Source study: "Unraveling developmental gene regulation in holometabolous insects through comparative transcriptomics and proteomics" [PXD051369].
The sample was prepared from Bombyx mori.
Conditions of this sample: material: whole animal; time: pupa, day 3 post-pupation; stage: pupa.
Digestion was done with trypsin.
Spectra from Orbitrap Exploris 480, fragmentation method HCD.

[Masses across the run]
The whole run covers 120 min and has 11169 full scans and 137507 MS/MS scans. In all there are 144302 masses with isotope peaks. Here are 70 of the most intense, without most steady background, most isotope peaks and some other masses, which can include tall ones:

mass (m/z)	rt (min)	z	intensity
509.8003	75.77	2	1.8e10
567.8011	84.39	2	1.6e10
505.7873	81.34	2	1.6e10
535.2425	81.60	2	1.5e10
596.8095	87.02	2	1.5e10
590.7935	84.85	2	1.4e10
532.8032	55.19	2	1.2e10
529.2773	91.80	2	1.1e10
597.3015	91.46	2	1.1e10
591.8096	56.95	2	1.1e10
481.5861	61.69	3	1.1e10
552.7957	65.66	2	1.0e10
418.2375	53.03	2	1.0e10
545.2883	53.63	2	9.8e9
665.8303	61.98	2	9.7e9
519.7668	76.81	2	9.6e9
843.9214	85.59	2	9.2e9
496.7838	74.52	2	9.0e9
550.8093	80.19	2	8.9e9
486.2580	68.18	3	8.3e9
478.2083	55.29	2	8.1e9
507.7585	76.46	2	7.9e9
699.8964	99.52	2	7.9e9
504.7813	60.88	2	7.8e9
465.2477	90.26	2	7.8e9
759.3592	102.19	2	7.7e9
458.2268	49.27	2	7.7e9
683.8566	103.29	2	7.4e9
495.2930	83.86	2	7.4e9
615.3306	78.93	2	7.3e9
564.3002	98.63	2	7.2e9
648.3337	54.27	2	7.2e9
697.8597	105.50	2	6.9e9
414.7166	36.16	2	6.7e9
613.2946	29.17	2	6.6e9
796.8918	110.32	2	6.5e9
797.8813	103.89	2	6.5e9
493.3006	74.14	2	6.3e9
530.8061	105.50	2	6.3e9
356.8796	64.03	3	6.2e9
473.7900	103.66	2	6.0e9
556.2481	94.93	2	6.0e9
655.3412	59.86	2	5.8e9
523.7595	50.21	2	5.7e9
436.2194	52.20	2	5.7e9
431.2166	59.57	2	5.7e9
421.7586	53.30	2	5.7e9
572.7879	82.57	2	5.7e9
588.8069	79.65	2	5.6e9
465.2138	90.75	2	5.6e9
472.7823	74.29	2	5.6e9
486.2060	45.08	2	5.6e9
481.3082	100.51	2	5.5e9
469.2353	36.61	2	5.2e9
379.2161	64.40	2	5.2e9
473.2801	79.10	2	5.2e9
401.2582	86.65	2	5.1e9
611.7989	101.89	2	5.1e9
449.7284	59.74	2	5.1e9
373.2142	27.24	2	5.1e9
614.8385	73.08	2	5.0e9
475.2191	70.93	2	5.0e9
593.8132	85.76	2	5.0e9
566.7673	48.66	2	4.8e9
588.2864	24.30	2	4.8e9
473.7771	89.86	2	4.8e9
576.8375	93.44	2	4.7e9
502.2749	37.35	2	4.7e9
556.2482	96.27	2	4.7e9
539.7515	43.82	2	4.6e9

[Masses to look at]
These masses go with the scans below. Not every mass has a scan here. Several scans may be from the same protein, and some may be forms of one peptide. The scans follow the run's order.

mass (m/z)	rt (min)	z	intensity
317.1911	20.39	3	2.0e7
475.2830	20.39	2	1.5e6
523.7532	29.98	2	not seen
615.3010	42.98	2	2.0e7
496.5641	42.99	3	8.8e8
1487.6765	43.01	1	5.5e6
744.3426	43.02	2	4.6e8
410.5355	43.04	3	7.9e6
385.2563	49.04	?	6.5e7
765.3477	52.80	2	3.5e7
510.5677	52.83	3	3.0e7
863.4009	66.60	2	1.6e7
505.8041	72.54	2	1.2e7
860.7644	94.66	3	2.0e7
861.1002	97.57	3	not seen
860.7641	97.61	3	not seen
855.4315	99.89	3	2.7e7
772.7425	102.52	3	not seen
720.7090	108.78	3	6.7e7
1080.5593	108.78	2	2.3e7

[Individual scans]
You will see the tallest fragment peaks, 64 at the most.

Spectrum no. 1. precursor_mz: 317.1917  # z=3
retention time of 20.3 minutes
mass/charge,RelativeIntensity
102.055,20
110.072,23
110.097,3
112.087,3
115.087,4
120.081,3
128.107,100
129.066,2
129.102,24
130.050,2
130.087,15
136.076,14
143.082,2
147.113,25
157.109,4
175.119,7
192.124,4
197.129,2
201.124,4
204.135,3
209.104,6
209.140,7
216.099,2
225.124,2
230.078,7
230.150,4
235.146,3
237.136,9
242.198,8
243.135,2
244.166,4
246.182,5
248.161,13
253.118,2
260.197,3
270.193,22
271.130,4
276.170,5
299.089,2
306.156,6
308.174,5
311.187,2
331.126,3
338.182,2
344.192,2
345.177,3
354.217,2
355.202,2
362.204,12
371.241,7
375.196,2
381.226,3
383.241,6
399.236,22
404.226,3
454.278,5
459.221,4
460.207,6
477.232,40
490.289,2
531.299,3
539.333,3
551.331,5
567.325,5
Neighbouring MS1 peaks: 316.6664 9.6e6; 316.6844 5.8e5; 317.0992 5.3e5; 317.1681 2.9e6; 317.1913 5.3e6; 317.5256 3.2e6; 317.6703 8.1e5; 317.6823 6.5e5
Rank 1: RLEPAHVK (prob. 99%)
From: Proteasome subunit alpha type (Q1HQB7)
Fragment assignments: 102.055 (Imm-E), 110.072 (Imm-H), 112.087 (Imm-R-NH3), 129.102 (y(1)-H2O), 130.087 (y(1)-NH3), 147.113 (y(1)), 192.124 (y(3)++), 242.198 (a(2)), 246.182 (y(2)), 270.193 (b(2)), 276.170 (y(5)++), 306.156 (internal PAH), 308.174 (internal AHV), 311.187 (parent-H2O+++), 371.241 (a(3)), 381.226 (b(3)-H2O), 383.241 (y(3)), 399.236 (b(3)), 454.278 (y(4)), 539.333 (a(5)), 551.331 (y(5)), 567.325 (b(5))

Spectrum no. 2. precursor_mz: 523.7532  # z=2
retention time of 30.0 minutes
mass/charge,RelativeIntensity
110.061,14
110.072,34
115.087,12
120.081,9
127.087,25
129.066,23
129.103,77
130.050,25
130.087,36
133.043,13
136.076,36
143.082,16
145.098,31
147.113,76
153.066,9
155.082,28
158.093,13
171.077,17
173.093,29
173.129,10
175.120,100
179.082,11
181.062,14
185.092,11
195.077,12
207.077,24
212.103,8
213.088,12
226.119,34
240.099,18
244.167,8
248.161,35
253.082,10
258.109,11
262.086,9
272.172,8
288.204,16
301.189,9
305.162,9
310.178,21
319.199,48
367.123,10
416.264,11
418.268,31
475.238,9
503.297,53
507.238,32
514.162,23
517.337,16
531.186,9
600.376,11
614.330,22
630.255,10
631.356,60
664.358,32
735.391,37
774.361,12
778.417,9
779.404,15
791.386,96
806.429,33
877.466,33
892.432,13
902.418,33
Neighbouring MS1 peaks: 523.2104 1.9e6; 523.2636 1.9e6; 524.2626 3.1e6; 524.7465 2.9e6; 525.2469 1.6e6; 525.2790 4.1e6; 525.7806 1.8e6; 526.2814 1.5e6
Rank 1: no confident match

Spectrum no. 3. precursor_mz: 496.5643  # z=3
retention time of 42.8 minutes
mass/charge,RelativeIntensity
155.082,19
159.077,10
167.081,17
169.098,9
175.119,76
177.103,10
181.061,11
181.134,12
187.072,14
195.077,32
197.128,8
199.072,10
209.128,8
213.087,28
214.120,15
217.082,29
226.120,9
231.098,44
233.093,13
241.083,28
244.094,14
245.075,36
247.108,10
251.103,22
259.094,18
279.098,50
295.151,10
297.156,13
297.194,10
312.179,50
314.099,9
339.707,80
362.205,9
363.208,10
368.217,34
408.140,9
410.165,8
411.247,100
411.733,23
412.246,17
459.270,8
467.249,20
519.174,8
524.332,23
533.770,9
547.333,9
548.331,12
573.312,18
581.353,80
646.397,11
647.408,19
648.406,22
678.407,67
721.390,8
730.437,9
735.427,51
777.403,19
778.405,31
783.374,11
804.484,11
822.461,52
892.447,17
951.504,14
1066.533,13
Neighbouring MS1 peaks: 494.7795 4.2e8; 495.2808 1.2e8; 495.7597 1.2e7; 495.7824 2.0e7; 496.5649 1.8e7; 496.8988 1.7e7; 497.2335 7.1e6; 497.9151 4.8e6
Rank 1: EEYDESGPGIVHR (prob. 99%)
From: Actin, muscle-type A1 (P07836)
Fragment assignments: 155.082 (internal GP), 175.119 (y(1)), 199.072 (internal ES-H2O), 217.082 (internal ES), 231.098 (a(2)), 241.083 (b(2)-H2O), 245.075 (internal DE), 251.103 (internal YD-CO), 259.094 (b(2)), 279.098 (internal YD), 295.151 (y(2)-NH3), 312.179 (y(2)), 339.707 (y(6)++), 368.217 (y(7)++), 408.140 (internal EYD), 411.247 (y(3)), 411.733 (y(8)++), 467.249 (y(9)-H2O++), 519.174 (b(4)-H2O), 524.332 (y(4)), 533.770 (y(10)++), 581.353 (y(5)), 678.407 (y(6)), 735.427 (y(7)), 822.461 (y(8)), 951.504 (y(9)), 1066.533 (y(10))

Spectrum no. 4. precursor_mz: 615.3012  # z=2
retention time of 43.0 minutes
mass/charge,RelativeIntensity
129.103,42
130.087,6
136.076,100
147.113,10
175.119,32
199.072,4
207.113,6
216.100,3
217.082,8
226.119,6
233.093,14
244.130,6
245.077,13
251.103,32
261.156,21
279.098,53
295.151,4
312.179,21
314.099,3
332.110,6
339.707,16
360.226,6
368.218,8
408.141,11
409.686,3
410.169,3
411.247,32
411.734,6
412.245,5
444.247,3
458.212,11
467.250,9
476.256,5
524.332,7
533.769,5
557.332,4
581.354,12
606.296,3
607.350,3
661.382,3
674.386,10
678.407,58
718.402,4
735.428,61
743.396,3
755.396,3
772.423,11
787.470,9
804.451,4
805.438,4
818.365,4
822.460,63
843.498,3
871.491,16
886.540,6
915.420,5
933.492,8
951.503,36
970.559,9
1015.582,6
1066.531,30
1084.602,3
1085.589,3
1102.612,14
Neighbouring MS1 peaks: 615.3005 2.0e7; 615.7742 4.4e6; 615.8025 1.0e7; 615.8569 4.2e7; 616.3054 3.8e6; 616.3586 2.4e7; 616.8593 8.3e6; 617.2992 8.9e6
Relative to scan 3, the neutral mass is about 258.08 Da lighter. The two peak together, so the shorter may have broken off the longer in the ion source. Recurring here: that scan's y(6)++, y(7), y(7)++, y(8), y(8)++, y(9), y(10) and y(10)++.
Rank 1: YDESGPGIVHR (prob. 99%)
From: Actin, muscle-type A1 (P07836)
Fragment assignments: 136.076 (Imm-Y), 175.119 (y(1)), 199.072 (internal ES-H2O), 217.082 (internal ES), 245.077 (internal DE), 251.103 (a(2)), 279.098 (b(2)), 295.151 (y(2)-NH3), 312.179 (y(2)), 314.099 (internal DES-H2O), 332.110 (internal DES), 339.707 (y(6)++), 368.218 (y(7)++), 408.141 (b(3)), 411.247 (y(3)), 411.734 (y(8)++), 467.250 (y(9)-H2O++), 476.256 (y(9)++), 524.332 (y(4)), 533.769 (y(10)++), 581.354 (y(5)), 606.296 (parent-H2O++), 661.382 (y(6)-NH3), 678.407 (y(6)), 718.402 (y(7)-NH3), 735.428 (y(7)), 804.451 (y(8)-H2O), 805.438 (y(8)-NH3), 822.460 (y(8)), 933.492 (y(9)-H2O), 951.503 (y(9)), 1066.531 (y(10))

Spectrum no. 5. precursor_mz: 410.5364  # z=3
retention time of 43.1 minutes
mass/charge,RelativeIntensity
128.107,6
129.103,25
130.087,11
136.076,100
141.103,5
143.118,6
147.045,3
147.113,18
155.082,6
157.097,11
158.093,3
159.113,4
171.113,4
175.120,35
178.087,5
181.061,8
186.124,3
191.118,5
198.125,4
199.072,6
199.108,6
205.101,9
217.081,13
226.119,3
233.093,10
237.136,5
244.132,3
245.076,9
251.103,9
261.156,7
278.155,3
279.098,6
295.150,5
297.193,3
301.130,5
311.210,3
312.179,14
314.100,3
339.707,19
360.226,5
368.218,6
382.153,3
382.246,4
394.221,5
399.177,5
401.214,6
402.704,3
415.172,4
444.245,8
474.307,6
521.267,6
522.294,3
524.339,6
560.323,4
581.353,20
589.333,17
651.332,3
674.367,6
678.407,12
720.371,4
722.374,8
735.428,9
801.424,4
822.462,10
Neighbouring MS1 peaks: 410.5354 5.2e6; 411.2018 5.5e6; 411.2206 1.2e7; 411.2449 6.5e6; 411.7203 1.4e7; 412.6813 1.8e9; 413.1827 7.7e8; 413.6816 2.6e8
Same neutral mass as scan 4, in a different charge state and at about the same time. Shared peaks include that scan's y(1), y(2), y(5), y(6), y(6)++, y(7), y(7)++ and y(8).
Rank 1: YDESGPGIVHR (prob. 99%)
From: Actin, muscle-type A1 (P07836)
Fragment assignments: 136.076 (Imm-Y), 143.118 (internal GI-CO), 155.082 (internal GP), 158.093 (y(1)-NH3), 171.113 (internal GI), 175.120 (y(1)), 199.072 (internal ES-H2O), 217.081 (internal ES), 237.136 (internal VH), 245.076 (internal DE), 251.103 (a(2)), 279.098 (b(2)), 295.150 (y(2)-NH3), 312.179 (y(2)), 339.707 (y(6)++), 368.218 (y(7)++), 394.221 (y(3)-NH3), 581.353 (y(5)), 678.407 (y(6)), 735.428 (y(7)), 822.462 (y(8))

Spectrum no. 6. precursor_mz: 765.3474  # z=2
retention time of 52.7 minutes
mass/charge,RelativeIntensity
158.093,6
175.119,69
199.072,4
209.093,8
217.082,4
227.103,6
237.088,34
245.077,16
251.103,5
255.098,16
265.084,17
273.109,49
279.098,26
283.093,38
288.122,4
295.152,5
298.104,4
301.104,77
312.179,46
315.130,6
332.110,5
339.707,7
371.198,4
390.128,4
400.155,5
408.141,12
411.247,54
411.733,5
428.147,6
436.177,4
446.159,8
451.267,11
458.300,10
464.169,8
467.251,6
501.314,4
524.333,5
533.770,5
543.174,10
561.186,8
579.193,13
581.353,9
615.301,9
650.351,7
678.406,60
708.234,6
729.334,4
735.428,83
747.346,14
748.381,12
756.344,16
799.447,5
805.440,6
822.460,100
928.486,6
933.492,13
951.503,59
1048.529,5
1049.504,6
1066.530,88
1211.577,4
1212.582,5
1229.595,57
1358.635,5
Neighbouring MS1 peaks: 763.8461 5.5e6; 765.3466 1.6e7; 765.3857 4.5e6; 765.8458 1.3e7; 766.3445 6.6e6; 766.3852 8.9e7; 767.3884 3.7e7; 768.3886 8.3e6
Relative to scan 3, this peptide measures about 42.01 Da heavier. Shared peaks include scan 3's y(6), y(6)++, y(7), y(8), y(8)++, y(9), y(10) and y(10)++. Shifted by that mass: scan 3's b(2) to 301.104.
Rank 1: [+42.0106]-EEYDESGPGIVHR (prob. 90%)
From: Actin, muscle-type A1 (P07836)
Fragment assignments: 158.093 (y(1)-NH3), 175.119 (y(1)), 199.072 (internal ES-H2O), 217.082 (internal ES), 245.077 (internal DE), 251.103 (internal YD-CO), 273.109 (a(2)), 279.098 (internal YD), 283.093 (b(2)-H2O), 295.152 (y(2)-NH3), 301.104 (b(2)), 312.179 (y(2)), 332.110 (internal DES), 339.707 (y(6)++), 390.128 (internal EYD-H2O), 408.141 (internal EYD), 411.247 (y(3)), 411.733 (y(8)++), 436.177 (a(3)), 446.159 (b(3)-H2O), 464.169 (b(3)), 467.251 (y(9)-H2O++), 524.333 (y(4)), 533.770 (y(10)++), 561.186 (b(4)-H2O), 579.193 (b(4)), 581.353 (y(5)), 615.301 (y(11)++), 678.406 (y(6)), 708.234 (b(5)), 735.428 (y(7)), 756.344 (parent-H2O++), 805.440 (y(8)-NH3), 822.460 (y(8)), 933.492 (y(9)-H2O), 951.503 (y(9)), 1048.529 (y(10)-H2O), 1049.504 (y(10)-NH3), 1066.530 (y(10)), 1211.577 (y(11)-H2O), 1212.582 (y(11)-H2O isotope), 1229.595 (y(11)), 1358.635 (y(12))

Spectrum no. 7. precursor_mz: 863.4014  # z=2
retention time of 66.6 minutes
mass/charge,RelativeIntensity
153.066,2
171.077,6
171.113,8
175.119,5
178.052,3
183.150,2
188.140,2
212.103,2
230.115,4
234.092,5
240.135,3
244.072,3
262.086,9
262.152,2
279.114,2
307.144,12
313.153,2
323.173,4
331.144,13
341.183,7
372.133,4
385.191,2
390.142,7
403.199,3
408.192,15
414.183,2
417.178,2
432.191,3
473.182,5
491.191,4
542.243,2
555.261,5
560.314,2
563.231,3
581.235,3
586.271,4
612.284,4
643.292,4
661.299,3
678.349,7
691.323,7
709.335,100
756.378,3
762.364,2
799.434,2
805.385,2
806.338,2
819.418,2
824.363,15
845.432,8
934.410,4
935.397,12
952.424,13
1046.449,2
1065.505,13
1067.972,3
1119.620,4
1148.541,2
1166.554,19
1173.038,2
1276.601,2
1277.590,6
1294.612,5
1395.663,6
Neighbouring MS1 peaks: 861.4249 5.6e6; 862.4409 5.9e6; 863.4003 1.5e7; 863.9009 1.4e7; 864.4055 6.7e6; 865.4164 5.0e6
Rank 1: GIC[+57.0215]TQTIQDPGFTC[+57.0215]K (prob. 99%)
From: EGF-like domain-containing protein (101735714, A0A8R2AXQ0)
Fragment assignments: 171.113 (b(2)), 212.103 (internal TQ-H2O), 230.115 (internal TQ), 234.092 (internal C[+57.0215]T-CO), 262.086 (internal C[+57.0215]T), 307.144 (y(2)), 331.144 (b(3)), 372.133 (internal C[+57.0215]TQ-H2O), 390.142 (internal C[+57.0215]TQ), 403.199 (internal PGFT), 408.192 (y(3)), 414.183 (b(4)-H2O), 417.178 (internal DPGF), 432.191 (b(4)), 491.191 (internal C[+57.0215]TQT), 542.243 (b(5)-H2O), 555.261 (y(4)), 563.231 (internal PGFTC[+57.0215]), 612.284 (y(5)), 643.292 (b(6)-H2O), 661.299 (b(6)), 691.323 (y(6)-H2O), 709.335 (y(6)), 756.378 (b(7)-H2O), 824.363 (y(7)), 934.410 (y(8)-H2O), 935.397 (y(8)-NH3), 952.424 (y(8)), 1065.505 (y(9)), 1148.541 (y(10)-H2O), 1166.554 (y(10)), 1276.601 (y(11)-H2O), 1277.590 (y(11)-NH3), 1294.612 (y(11)), 1395.663 (y(12))

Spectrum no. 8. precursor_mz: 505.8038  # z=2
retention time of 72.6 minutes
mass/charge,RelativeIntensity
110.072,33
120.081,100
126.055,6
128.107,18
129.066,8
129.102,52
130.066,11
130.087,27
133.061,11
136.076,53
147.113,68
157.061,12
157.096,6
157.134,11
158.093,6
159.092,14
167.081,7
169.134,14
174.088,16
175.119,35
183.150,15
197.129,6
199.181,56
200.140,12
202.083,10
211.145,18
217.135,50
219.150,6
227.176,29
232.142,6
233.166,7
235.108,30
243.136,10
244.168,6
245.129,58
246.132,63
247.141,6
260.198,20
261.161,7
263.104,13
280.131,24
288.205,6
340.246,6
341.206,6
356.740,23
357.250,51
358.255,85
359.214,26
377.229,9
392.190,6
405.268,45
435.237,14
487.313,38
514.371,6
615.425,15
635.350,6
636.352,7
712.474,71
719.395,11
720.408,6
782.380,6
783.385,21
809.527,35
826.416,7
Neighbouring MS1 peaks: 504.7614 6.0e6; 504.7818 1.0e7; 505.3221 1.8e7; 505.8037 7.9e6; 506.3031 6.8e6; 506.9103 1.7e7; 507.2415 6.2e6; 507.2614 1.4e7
Rank 1: NSPPTLLLR (prob. 99%)
From: AB hydrolase-1 domain-containing protein (A0A8R2AL24)
Fragment assignments: 158.093 (y(1)-NH3), 174.088 (a(2)), 175.119 (y(1)), 202.083 (b(2)), 288.205 (y(2)), 356.740 (y(6)++), 405.268 (y(7)++), 514.371 (y(4)), 615.425 (y(5)), 712.474 (y(6)), 809.527 (y(7))

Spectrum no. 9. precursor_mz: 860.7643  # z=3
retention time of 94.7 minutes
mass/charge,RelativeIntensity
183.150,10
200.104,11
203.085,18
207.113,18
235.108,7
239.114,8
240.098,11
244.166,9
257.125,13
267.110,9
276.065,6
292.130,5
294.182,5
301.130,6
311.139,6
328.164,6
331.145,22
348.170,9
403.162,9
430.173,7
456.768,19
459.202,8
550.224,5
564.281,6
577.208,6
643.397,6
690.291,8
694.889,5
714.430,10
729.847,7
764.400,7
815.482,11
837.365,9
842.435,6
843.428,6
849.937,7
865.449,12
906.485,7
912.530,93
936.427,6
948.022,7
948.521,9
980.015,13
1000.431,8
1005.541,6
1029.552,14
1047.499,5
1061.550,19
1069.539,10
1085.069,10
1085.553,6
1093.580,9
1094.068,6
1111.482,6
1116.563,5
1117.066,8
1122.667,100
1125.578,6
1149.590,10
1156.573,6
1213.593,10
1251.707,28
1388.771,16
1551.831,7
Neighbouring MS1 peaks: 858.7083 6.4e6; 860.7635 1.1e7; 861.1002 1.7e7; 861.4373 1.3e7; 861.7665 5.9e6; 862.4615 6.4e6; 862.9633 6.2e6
Rank 1: MAQQYFLM[+15.9949]YHEPIPTAQLVQR (prob. 99%)
From: Proteasome subunit alpha type (Q1HQB7)
Fragment assignments: 200.104 (internal AQ), 203.085 (b(2)), 239.114 (internal HE-CO), 257.125 (internal QQ), 267.110 (internal HE), 292.130 (internal QY), 301.130 (internal YH), 311.139 (internal YF), 328.164 (internal AQQ), 331.145 (b(3)), 430.173 (internal YHE), 456.768 (y(8)++), 459.202 (b(4)), 577.208 (internal M[+15.9949]YHE), 643.397 (y(5)), 694.889 (y(12)++), 714.430 (y(6)), 815.482 (y(7)), 849.937 (y(14)++), 906.485 (y(15)++), 912.530 (y(8)), 948.022 (y(16)-CH4SO++), 948.521 (y(16)-CH4SO++ isotope), 980.015 (y(16)++), 1029.552 (y(17)-CH4SO++), 1061.550 (y(17)++), 1093.580 (y(18)-CH4SO++), 1116.563 (y(18)-H2O++), 1117.066 (y(18)-NH3++), 1122.667 (y(10)), 1125.578 (y(18)++), 1251.707 (y(11)), 1388.771 (y(12)), 1551.831 (y(13))

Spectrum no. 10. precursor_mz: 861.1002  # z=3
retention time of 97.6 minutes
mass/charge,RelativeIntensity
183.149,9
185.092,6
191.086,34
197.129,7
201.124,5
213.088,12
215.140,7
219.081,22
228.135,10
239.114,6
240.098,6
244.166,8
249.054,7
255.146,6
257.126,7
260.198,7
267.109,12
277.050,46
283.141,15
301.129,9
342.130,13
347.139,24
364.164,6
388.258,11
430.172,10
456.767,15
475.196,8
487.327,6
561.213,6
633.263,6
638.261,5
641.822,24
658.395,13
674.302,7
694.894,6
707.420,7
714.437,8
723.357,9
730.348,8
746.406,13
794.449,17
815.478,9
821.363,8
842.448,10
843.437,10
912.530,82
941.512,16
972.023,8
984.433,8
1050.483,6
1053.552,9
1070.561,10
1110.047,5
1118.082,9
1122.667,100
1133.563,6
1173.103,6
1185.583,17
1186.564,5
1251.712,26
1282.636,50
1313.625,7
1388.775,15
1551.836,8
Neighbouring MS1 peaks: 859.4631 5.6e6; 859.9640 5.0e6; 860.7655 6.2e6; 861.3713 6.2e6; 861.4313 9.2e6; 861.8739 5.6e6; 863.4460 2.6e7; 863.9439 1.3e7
Rank 1: M[+15.9949]AQQYFLMYHEPIPTAQLVQR isolated at M+1 (prob. 99%)
From: Proteasome subunit alpha type (Q1HQB7)
Fragment assignments: 191.086 (a(2)), 219.081 (b(2)), 228.135 (internal VQ), 239.114 (internal HE-CO), 257.126 (internal QQ), 267.109 (internal HE), 283.141 (b(3)-CH4SO), 301.129 (internal YH), 347.139 (b(3)), 364.164 (internal HEP), 430.172 (internal YHE), 456.767 (y(8)++), 475.196 (b(4)), 561.213 (internal MYHE), 638.261 (b(5)), 694.894 (y(12)++), 714.437 (y(6)), 815.478 (y(7)), 912.530 (y(8)), 972.023 (y(16)++), 1053.552 (y(17)++), 1122.667 (y(10)), 1173.103 (y(19)-NH3++), 1251.712 (y(11)), 1388.775 (y(12)), 1551.836 (y(13))

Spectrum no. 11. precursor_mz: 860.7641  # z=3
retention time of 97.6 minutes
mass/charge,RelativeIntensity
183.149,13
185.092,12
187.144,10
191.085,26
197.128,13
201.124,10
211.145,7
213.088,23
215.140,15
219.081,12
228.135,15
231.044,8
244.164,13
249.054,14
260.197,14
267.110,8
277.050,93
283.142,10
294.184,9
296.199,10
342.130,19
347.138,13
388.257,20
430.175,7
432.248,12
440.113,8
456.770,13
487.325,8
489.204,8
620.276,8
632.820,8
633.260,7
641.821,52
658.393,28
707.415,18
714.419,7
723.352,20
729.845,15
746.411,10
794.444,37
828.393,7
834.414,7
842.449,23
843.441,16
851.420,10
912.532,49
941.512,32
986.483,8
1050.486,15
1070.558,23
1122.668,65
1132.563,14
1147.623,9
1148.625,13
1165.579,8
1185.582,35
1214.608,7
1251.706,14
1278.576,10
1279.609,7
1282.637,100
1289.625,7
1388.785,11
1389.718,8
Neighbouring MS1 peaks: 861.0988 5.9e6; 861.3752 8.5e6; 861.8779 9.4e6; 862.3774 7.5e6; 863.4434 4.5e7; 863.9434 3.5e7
The same precursor as scan 9, but 3 min later. A modification may sit on another residue here, which would move the fragments between the two sites. Shared peaks include scan 9's y(6), y(8), y(8)++, y(10), y(11) and y(12).
Rank 1: M[+15.9949]AQQYFLMYHEPIPTAQLVQR (prob. 90%)
From: Proteasome subunit alpha type (Q1HQB7)
Fragment assignments: 191.085 (a(2)), 219.081 (b(2)), 283.142 (b(3)-CH4SO), 347.138 (b(3)), 456.770 (y(8)++), 714.419 (y(6)), 834.414 (b(7)-CH4SO), 912.532 (y(8)), 1122.668 (y(10)), 1251.706 (y(11)), 1388.785 (y(12))

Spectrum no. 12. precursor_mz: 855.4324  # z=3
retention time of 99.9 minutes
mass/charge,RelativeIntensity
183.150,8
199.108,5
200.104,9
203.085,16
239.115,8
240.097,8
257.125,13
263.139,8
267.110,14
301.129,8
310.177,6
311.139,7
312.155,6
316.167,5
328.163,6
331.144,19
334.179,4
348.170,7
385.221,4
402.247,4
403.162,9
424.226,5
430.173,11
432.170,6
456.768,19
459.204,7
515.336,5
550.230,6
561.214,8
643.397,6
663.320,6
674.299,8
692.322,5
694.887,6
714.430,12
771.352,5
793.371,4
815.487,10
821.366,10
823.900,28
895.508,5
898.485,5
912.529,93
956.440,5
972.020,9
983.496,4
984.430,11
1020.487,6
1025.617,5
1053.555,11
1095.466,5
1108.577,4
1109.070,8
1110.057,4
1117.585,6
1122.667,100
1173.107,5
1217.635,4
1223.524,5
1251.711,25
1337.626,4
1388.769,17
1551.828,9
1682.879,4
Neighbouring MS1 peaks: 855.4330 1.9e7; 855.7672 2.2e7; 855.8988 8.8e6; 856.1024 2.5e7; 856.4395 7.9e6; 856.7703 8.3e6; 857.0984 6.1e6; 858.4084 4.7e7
Against scan 11, this peptide measures about 16.00 Da lighter. Shared peaks include scan 11's y(6), y(8), y(8)++, y(10), y(11) and y(12). Moved by the same mass: scan 11's b(2) to 203.085, b(3) to 331.144.
Rank 1: MAQQYFLMYHEPIPTAQLVQR (prob. 99%)
From: Proteasome subunit alpha type (Q1HQB7)
Fragment assignments: 199.108 (internal PT), 200.104 (internal AQ), 203.085 (b(2)), 239.115 (internal HE-CO), 257.125 (internal QQ), 267.110 (internal HE), 301.129 (internal YH), 311.139 (internal YF), 328.163 (internal AQQ), 331.144 (b(3)), 385.221 (y(3)-NH3), 402.247 (y(3)), 424.226 (internal YFL), 430.173 (internal YHE), 432.170 (internal MYH), 456.768 (y(8)++), 459.204 (b(4)), 515.336 (y(4)), 561.214 (internal MYHE), 643.397 (y(5)), 694.887 (y(12)++), 714.430 (y(6)), 815.487 (y(7)), 895.508 (y(8)-NH3), 898.485 (y(15)++), 912.529 (y(8)), 972.020 (y(16)++), 1025.617 (y(9)), 1053.555 (y(17)++), 1108.577 (y(18)-H2O++), 1109.070 (y(18)-NH3++), 1117.585 (y(18)++), 1122.667 (y(10)), 1173.107 (y(19)-NH3++), 1251.711 (y(11)), 1388.769 (y(12)), 1551.828 (y(13)), 1682.879 (y(14))

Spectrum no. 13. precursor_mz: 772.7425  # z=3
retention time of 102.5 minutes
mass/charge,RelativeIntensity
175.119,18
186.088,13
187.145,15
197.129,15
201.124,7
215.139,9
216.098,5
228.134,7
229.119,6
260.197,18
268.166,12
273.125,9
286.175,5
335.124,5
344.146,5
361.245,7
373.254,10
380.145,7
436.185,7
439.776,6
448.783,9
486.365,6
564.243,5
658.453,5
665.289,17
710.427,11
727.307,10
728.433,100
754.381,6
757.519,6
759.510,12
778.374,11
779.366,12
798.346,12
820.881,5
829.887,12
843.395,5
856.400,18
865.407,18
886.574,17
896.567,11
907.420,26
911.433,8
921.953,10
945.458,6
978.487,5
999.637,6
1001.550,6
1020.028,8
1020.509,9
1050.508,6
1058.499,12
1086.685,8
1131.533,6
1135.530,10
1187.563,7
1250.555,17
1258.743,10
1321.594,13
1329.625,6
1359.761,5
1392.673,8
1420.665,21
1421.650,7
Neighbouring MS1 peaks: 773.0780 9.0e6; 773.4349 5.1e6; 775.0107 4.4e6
Rank 1: RYTEDLELDDAVHTAILTLK (prob. 99%)
From: Proteasome subunit alpha type (Q1HQB7)
Fragment assignments: 260.197 (y(2)), 268.166 (internal TAI-H2O), 286.175 (internal TAI), 344.146 (internal LDD), 361.245 (y(3)), 439.776 (y(8)-H2O++), 448.783 (y(8)++), 658.453 (y(6)), 665.289 (b(5)), 778.374 (b(6)), 779.366 (b(13)++), 820.881 (b(14)-H2O++), 829.887 (b(14)++), 856.400 (b(15)-H2O++), 865.407 (b(15)++), 896.567 (y(8)), 907.420 (b(7)), 921.953 (b(16)++), 978.487 (b(17)++), 1020.509 (b(8)), 1135.530 (b(9)), 1250.555 (b(10)), 1321.594 (b(11)), 1392.673 (a(12)), 1420.665 (b(12))

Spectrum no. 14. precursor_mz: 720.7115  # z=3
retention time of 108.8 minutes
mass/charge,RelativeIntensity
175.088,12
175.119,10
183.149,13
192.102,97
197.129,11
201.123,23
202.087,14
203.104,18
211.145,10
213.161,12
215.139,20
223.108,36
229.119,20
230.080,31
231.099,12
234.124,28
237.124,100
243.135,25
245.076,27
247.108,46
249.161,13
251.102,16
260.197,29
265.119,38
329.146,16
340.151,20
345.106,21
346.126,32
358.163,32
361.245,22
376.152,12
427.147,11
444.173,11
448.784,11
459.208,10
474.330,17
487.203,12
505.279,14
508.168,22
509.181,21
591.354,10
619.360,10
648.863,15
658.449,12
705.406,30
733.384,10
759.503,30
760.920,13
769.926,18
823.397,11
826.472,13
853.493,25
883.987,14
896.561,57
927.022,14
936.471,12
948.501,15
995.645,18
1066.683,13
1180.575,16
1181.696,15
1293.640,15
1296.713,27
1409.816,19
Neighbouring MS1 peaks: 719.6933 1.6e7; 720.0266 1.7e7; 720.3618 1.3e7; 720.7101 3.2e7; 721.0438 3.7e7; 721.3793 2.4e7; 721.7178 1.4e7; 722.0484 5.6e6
Relative to scan 13, this peptide measures about 156.09 Da lighter. The peaks in common include scan 13's y(2), y(3), y(6), y(8) and y(8)++.
Rank 1: YTEDLELDDAVHTAILTLK (prob. 99%)
From: Proteasome subunit alpha type (Q1HQB7)
Fragment assignments: 197.129 (internal LT-H2O), 201.123 (internal DL-CO), 203.104 (internal TE-CO), 215.139 (internal LT), 229.119 (internal DL), 231.099 (internal TE), 237.124 (a(2)), 243.135 (internal LE), 245.076 (internal ED), 247.108 (b(2)-H2O), 260.197 (y(2)), 265.119 (b(2)), 340.151 (internal EDL-H2O), 346.126 (internal TED), 358.163 (internal EDL), 361.245 (y(3)), 376.152 (b(3)-H2O), 448.784 (y(8)++), 459.208 (internal TEDL), 474.330 (y(4)), 487.203 (internal EDLE), 509.181 (b(4)), 591.354 (y(11)++), 648.863 (y(12)++), 658.449 (y(6)), 705.406 (y(13)++), 759.503 (y(7)), 760.920 (y(14)-H2O++), 769.926 (y(14)++), 826.472 (y(15)++), 883.987 (y(16)++), 896.561 (y(8)), 948.501 (y(17)++), 1066.683 (y(10)), 1181.696 (y(11)), 1296.713 (y(12)), 1409.816 (y(13))

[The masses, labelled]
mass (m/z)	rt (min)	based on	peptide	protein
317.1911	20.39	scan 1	RLEPAHVK	Proteasome subunit alpha type (Q1HQB7)
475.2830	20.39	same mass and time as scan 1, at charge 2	RLEPAHVK	Proteasome subunit alpha type (Q1HQB7)
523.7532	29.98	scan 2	not assigned	-
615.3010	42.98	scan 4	YDESGPGIVHR	Actin, muscle-type A1 (P07836)
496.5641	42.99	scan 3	EEYDESGPGIVHR	Actin, muscle-type A1 (P07836)
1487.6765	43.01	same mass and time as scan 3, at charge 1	EEYDESGPGIVHR	Actin, muscle-type A1 (P07836)
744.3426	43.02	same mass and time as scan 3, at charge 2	EEYDESGPGIVHR	Actin, muscle-type A1 (P07836)
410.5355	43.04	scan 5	YDESGPGIVHR	Actin, muscle-type A1 (P07836)
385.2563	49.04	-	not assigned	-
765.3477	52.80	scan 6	[+42.0106]-EEYDESGPGIVHR	Actin, muscle-type A1 (P07836)
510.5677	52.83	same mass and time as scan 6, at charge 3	[+42.0106]-EEYDESGPGIVHR	Actin, muscle-type A1 (P07836)
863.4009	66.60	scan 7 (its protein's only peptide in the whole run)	GIC[+57.0215]TQTIQDPGFTC[+57.0215]K	EGF-like domain-containing protein (A0A8R2AXQ0) (rests on one peptide)
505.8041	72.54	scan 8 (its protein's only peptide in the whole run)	NSPPTLLLR	AB hydrolase-1 domain-containing protein (A0A8R2AL24) (rests on one peptide)
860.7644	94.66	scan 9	MAQQYFLM[+15.9949]YHEPIPTAQLVQR	Proteasome subunit alpha type (Q1HQB7)
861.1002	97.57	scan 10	M[+15.9949]AQQYFLMYHEPIPTAQLVQR isolated at M+1	Proteasome subunit alpha type (Q1HQB7)
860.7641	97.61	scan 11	M[+15.9949]AQQYFLMYHEPIPTAQLVQR	Proteasome subunit alpha type (Q1HQB7)
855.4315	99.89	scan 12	MAQQYFLMYHEPIPTAQLVQR	Proteasome subunit alpha type (Q1HQB7)
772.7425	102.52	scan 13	RYTEDLELDDAVHTAILTLK	Proteasome subunit alpha type (Q1HQB7)
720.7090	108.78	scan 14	YTEDLELDDAVHTAILTLK	Proteasome subunit alpha type (Q1HQB7)
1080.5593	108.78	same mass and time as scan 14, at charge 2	YTEDLELDDAVHTAILTLK	Proteasome subunit alpha type (Q1HQB7)

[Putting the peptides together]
- Scans 1, 9, 10, 11, 12, 13 and 14: 4 peptides of Proteasome subunit alpha type (Q1HQB7). These scans cover residues 93-113, 177-196 and 220-227 of its 234 residues.
- Scans 3, 4, 5 and 6: 2 peptides of Actin, muscle-type A1 (P07836). These scans cover residues 361-373 of its 376 residues.